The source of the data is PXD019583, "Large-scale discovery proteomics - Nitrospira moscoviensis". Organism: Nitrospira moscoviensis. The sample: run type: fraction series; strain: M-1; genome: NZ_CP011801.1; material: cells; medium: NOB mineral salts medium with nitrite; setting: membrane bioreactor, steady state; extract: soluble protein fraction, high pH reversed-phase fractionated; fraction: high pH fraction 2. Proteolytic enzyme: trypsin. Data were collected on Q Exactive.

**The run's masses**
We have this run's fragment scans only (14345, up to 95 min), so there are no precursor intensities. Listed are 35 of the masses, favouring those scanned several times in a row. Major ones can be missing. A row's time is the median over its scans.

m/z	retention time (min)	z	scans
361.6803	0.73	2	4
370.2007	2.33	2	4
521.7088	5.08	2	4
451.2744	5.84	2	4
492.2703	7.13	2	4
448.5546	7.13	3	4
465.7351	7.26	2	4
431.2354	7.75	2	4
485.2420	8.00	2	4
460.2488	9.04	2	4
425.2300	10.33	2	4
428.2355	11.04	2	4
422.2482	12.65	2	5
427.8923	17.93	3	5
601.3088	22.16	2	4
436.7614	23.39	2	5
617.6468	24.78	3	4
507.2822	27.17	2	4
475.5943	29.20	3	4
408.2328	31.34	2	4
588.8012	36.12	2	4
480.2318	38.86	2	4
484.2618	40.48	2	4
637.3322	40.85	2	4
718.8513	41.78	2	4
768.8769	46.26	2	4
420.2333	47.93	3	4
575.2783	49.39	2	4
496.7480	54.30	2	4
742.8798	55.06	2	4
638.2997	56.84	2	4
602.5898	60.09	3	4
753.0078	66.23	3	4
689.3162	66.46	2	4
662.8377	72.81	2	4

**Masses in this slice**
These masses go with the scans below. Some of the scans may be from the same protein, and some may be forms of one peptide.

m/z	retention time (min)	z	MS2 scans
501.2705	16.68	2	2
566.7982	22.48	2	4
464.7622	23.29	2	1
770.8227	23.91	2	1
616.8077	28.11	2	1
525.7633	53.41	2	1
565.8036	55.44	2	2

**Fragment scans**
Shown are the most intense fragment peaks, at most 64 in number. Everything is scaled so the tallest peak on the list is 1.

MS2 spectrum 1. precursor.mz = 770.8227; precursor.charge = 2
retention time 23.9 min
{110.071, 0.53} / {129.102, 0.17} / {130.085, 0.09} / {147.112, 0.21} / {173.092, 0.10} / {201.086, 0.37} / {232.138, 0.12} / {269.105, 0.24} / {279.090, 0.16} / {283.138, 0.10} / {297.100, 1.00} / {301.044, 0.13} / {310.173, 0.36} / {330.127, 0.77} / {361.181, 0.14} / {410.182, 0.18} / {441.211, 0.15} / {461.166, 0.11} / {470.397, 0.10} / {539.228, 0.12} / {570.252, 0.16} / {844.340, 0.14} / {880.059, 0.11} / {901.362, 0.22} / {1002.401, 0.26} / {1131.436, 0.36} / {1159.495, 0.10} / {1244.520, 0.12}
Matched peaks: -
Sequence: unidentified

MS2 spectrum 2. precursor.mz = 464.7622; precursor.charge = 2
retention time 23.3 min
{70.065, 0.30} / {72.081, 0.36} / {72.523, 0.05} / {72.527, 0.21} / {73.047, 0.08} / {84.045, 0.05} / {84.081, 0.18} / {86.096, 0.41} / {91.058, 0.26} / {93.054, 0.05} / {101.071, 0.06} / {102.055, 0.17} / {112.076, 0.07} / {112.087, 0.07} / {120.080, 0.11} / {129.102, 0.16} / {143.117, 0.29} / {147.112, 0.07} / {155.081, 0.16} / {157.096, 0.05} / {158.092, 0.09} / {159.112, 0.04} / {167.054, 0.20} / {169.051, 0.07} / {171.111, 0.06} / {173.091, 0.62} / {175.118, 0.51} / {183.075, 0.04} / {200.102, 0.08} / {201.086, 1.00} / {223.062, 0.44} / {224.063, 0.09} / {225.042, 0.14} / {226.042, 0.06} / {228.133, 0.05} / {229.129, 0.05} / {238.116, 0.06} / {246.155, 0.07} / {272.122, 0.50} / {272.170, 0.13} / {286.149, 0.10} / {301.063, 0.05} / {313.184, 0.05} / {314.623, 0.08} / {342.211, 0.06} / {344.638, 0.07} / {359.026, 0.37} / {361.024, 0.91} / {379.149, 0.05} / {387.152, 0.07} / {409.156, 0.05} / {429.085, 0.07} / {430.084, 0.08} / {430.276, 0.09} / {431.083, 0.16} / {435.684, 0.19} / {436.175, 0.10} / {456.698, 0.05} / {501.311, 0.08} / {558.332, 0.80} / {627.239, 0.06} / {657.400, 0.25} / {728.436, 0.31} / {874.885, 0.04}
Matched peaks:
- 175.118: y1
- 246.155: y2
- 430.276: y4
- 501.311: y5
- 558.332: y6
- 657.400: y7
- 728.436: y8
- 201.086: b2
- 272.122: b3
- 158.092: y1-NH3
- 229.129: y2-NH3
- 342.211: y3-NH3
- 183.075: b2-H2O
- 173.091: a2
- 129.102: internal VG-CO
- 143.117: internal AV-CO
- 157.096: internal VG
- 171.111: internal AV
- 200.102: internal GAA
- 228.133: internal AVG
- 313.184: internal GAAL
- 72.081: imm(V)
- 84.045: imm(E-H2O)
- 86.096: imm(L/I)
- 102.055: imm(E)
- 112.087: imm(R-NH3)
Sequence: AEAVGAALAR
Match confidence: confident
Alternative assignments: -
Protein: 6-phosphofructokinase (NITMOv2_1057, A0A0K2G961)

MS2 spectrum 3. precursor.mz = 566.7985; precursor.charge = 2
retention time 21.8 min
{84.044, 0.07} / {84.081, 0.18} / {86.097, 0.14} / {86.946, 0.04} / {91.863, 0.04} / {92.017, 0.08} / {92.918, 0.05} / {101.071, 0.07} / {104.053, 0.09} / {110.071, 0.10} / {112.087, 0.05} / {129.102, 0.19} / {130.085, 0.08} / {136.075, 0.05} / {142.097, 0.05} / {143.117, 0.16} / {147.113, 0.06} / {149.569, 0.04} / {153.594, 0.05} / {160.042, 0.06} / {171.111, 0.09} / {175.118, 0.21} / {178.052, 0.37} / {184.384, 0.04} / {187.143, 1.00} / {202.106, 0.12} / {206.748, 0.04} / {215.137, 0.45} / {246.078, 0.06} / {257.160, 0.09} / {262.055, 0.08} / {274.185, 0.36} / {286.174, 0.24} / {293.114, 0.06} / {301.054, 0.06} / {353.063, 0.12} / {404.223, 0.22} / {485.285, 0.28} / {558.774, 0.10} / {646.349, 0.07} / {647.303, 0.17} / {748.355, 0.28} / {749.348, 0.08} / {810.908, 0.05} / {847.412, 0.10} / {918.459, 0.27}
Matched peaks:
- 175.118: y1
- 404.223: y4
- 647.303: y7
- 748.355: y8
- 918.459: y10
- 215.137: b2
- 286.174: b3
- 187.143: a2
- 143.117: internal AV-CO
- 171.111: internal AV
- 86.097: imm(L/I)
- 112.087: imm(R-NH3)
Sequence: TIAVTGADGTAR
Match confidence: confident
Alternative assignments: -
Protein: Dihydrolipoyl dehydrogenase (lpd, A0A0K2GBB3)

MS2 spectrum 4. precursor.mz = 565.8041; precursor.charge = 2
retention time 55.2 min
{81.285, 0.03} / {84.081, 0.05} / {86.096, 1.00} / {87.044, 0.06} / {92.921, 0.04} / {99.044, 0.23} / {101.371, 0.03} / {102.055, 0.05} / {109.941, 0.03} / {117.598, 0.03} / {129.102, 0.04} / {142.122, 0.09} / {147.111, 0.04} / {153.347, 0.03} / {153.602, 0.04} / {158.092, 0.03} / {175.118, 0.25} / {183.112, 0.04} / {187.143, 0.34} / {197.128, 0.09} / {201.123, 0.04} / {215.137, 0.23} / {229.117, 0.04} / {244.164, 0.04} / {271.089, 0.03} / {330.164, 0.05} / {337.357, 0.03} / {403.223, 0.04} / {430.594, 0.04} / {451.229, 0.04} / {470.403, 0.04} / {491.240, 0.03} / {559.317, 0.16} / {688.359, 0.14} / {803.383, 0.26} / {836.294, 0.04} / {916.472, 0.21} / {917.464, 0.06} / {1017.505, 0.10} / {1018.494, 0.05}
Matched peaks:
- 175.118: y1
- 403.223: y3
- 559.317: y5
- 688.359: y6
- 803.383: y7
- 916.472: y8
- 1017.505: y9
- 215.137: b2
- 158.092: y1-NH3
- 197.128: b2-H2O
- 187.143: a2
- 201.123: internal LD-CO
- 229.117: internal LD
- 330.164: internal TLD
- 86.096: imm(L/I)
- 102.055: imm(E)
Sequence: ITLDEGVLDR
Match confidence: confident
Alternative assignments: -
Protein: PIN domain-containing protein (NITMOv2_3283, A0A0K2GFE7)

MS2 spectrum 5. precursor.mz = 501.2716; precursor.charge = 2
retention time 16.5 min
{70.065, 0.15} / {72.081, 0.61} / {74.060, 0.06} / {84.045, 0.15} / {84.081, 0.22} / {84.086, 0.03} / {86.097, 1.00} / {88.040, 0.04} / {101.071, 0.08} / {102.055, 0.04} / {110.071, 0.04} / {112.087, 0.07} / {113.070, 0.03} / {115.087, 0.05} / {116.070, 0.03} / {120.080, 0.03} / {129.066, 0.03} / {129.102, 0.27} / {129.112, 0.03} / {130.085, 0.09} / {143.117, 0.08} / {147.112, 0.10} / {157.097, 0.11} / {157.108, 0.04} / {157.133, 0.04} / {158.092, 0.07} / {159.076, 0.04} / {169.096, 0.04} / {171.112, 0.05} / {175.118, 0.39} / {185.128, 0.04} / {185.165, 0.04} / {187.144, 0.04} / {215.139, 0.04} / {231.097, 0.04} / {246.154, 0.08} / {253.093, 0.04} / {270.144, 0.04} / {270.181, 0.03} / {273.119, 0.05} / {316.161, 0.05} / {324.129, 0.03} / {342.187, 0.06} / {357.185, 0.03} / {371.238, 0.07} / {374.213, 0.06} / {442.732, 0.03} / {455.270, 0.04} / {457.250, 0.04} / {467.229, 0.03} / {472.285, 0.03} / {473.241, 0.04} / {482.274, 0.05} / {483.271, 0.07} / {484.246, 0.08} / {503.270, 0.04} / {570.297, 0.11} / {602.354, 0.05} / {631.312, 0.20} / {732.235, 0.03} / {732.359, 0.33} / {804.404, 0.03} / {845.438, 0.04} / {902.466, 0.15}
Matched peaks:
- 175.118: y1
- 246.154: y2
- 374.213: y3
- 631.312: y5
- 316.161: y5++
- 732.359: y6
- 845.438: y7
- 902.466: y8
- 157.097: b2
- 270.181: b3
- 157.108: y1-H2O
- 158.092: y1-NH3
- 357.185: y3-NH3
- 442.732: y8-H2O++
- 129.102: a2
- 143.117: internal GL-CO
- 171.112: internal GL
- 187.144: internal LT-CO
- 215.139: internal LT
- 231.097: internal TE
- 72.081: imm(V)
- 74.060: imm(T)
- 84.045: imm(E-H2O)
- 86.097: imm(L/I)
- 101.071: imm(Q)
- 102.055: imm(E)
- 112.087: imm(R-NH3)
- 129.112: imm(R)
Sequence: VGLTEQQAR
Match confidence: confident
Alternative assignments: -
Protein: Dihydrolipoyl dehydrogenase (lpd, A0A0K2GBB3)

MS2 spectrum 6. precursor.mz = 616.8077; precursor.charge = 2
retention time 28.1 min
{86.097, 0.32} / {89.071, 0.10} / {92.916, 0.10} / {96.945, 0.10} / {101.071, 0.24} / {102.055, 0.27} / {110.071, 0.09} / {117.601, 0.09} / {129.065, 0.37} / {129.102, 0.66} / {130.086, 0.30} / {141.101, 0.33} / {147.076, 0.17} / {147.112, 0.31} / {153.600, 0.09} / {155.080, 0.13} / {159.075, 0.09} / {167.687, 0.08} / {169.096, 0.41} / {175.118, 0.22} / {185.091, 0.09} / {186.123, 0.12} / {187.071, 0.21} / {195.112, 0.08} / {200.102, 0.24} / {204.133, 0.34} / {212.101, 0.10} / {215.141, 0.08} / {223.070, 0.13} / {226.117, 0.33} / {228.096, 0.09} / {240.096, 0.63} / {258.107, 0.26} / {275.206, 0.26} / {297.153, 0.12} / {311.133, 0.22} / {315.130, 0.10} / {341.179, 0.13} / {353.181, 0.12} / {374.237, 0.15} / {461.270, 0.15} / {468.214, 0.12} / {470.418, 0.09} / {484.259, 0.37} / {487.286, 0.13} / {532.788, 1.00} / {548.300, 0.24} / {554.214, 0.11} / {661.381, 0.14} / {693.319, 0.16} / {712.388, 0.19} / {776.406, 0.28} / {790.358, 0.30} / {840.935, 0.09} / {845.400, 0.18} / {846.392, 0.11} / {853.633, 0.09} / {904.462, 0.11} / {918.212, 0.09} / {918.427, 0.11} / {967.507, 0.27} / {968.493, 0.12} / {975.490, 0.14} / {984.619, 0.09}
Matched peaks:
- 147.112: y1
- 204.133: y2
- 374.237: y4
- 461.270: y5
- 548.300: y6
- 661.381: y7
- 776.406: y8
- 904.462: y9
- 258.107: b2
- 129.102: y1-H2O
- 130.086: y1-NH3
- 186.123: y2-H2O
- 240.096: b2-H2O
- 311.133: b3-H2O
- 554.214: b5-H2O
- 102.055: a1
- 315.130: internal AQD
- 86.097: imm(L/I)
- 101.071: imm(Q)
Sequence: EQAQDLSSGIGK
Match confidence: confident
Alternative assignments: -
Protein: Soluble aldose sugar dehydrogenase YliI (yliI, A0A0K2G8A6)

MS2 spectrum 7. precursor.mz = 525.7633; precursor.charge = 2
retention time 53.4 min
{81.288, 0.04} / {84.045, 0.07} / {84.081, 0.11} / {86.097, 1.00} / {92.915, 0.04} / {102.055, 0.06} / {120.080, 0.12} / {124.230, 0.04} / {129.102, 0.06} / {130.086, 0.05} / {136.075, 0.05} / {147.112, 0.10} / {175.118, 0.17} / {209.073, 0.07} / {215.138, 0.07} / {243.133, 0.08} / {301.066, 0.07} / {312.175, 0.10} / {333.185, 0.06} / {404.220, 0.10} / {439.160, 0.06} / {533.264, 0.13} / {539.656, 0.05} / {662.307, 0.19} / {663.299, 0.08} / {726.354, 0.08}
Matched peaks:
- 175.118: y1
- 333.185: y3
- 404.220: y4
- 533.264: y5
- 662.307: y6
- 215.138: internal IE-CO
- 243.133: internal IE
- 84.045: imm(E-H2O)
- 86.097: imm(L/I)
- 102.055: imm(E)
- 120.080: imm(F)
Sequence: QFIEEAGTR
Match confidence: confident
Alternative assignments: -
Protein: PIN domain-containing protein (NITMOv2_3283, A0A0K2GFE7)

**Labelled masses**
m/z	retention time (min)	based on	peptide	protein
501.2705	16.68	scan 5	VGLTEQQAR	lpd
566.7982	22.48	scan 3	TIAVTGADGTAR	lpd
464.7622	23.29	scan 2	AEAVGAALAR	6-phosphofructokinase (A0A0K2G961)
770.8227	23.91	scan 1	unlabelled	-
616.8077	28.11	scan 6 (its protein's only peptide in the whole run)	EQAQDLSSGIGK	yliI (rests on one peptide)
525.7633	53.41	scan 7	QFIEEAGTR	PIN domain-containing protein (A0A0K2GFE7)
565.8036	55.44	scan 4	ITLDEGVLDR	PIN domain-containing protein (A0A0K2GFE7)

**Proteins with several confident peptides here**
- Scans 3 and 5: 2 peptides of Dihydrolipoyl dehydrogenase (lpd, A0A0K2GBB3). These scans cover residues 122-133 and 356-364 of its 477 residues.
- Scans 4 and 7: 2 peptides of PIN domain-containing protein (NITMOv2_3283, A0A0K2GFE7). These scans cover residues 19-27 and 84-93 of its 150 residues.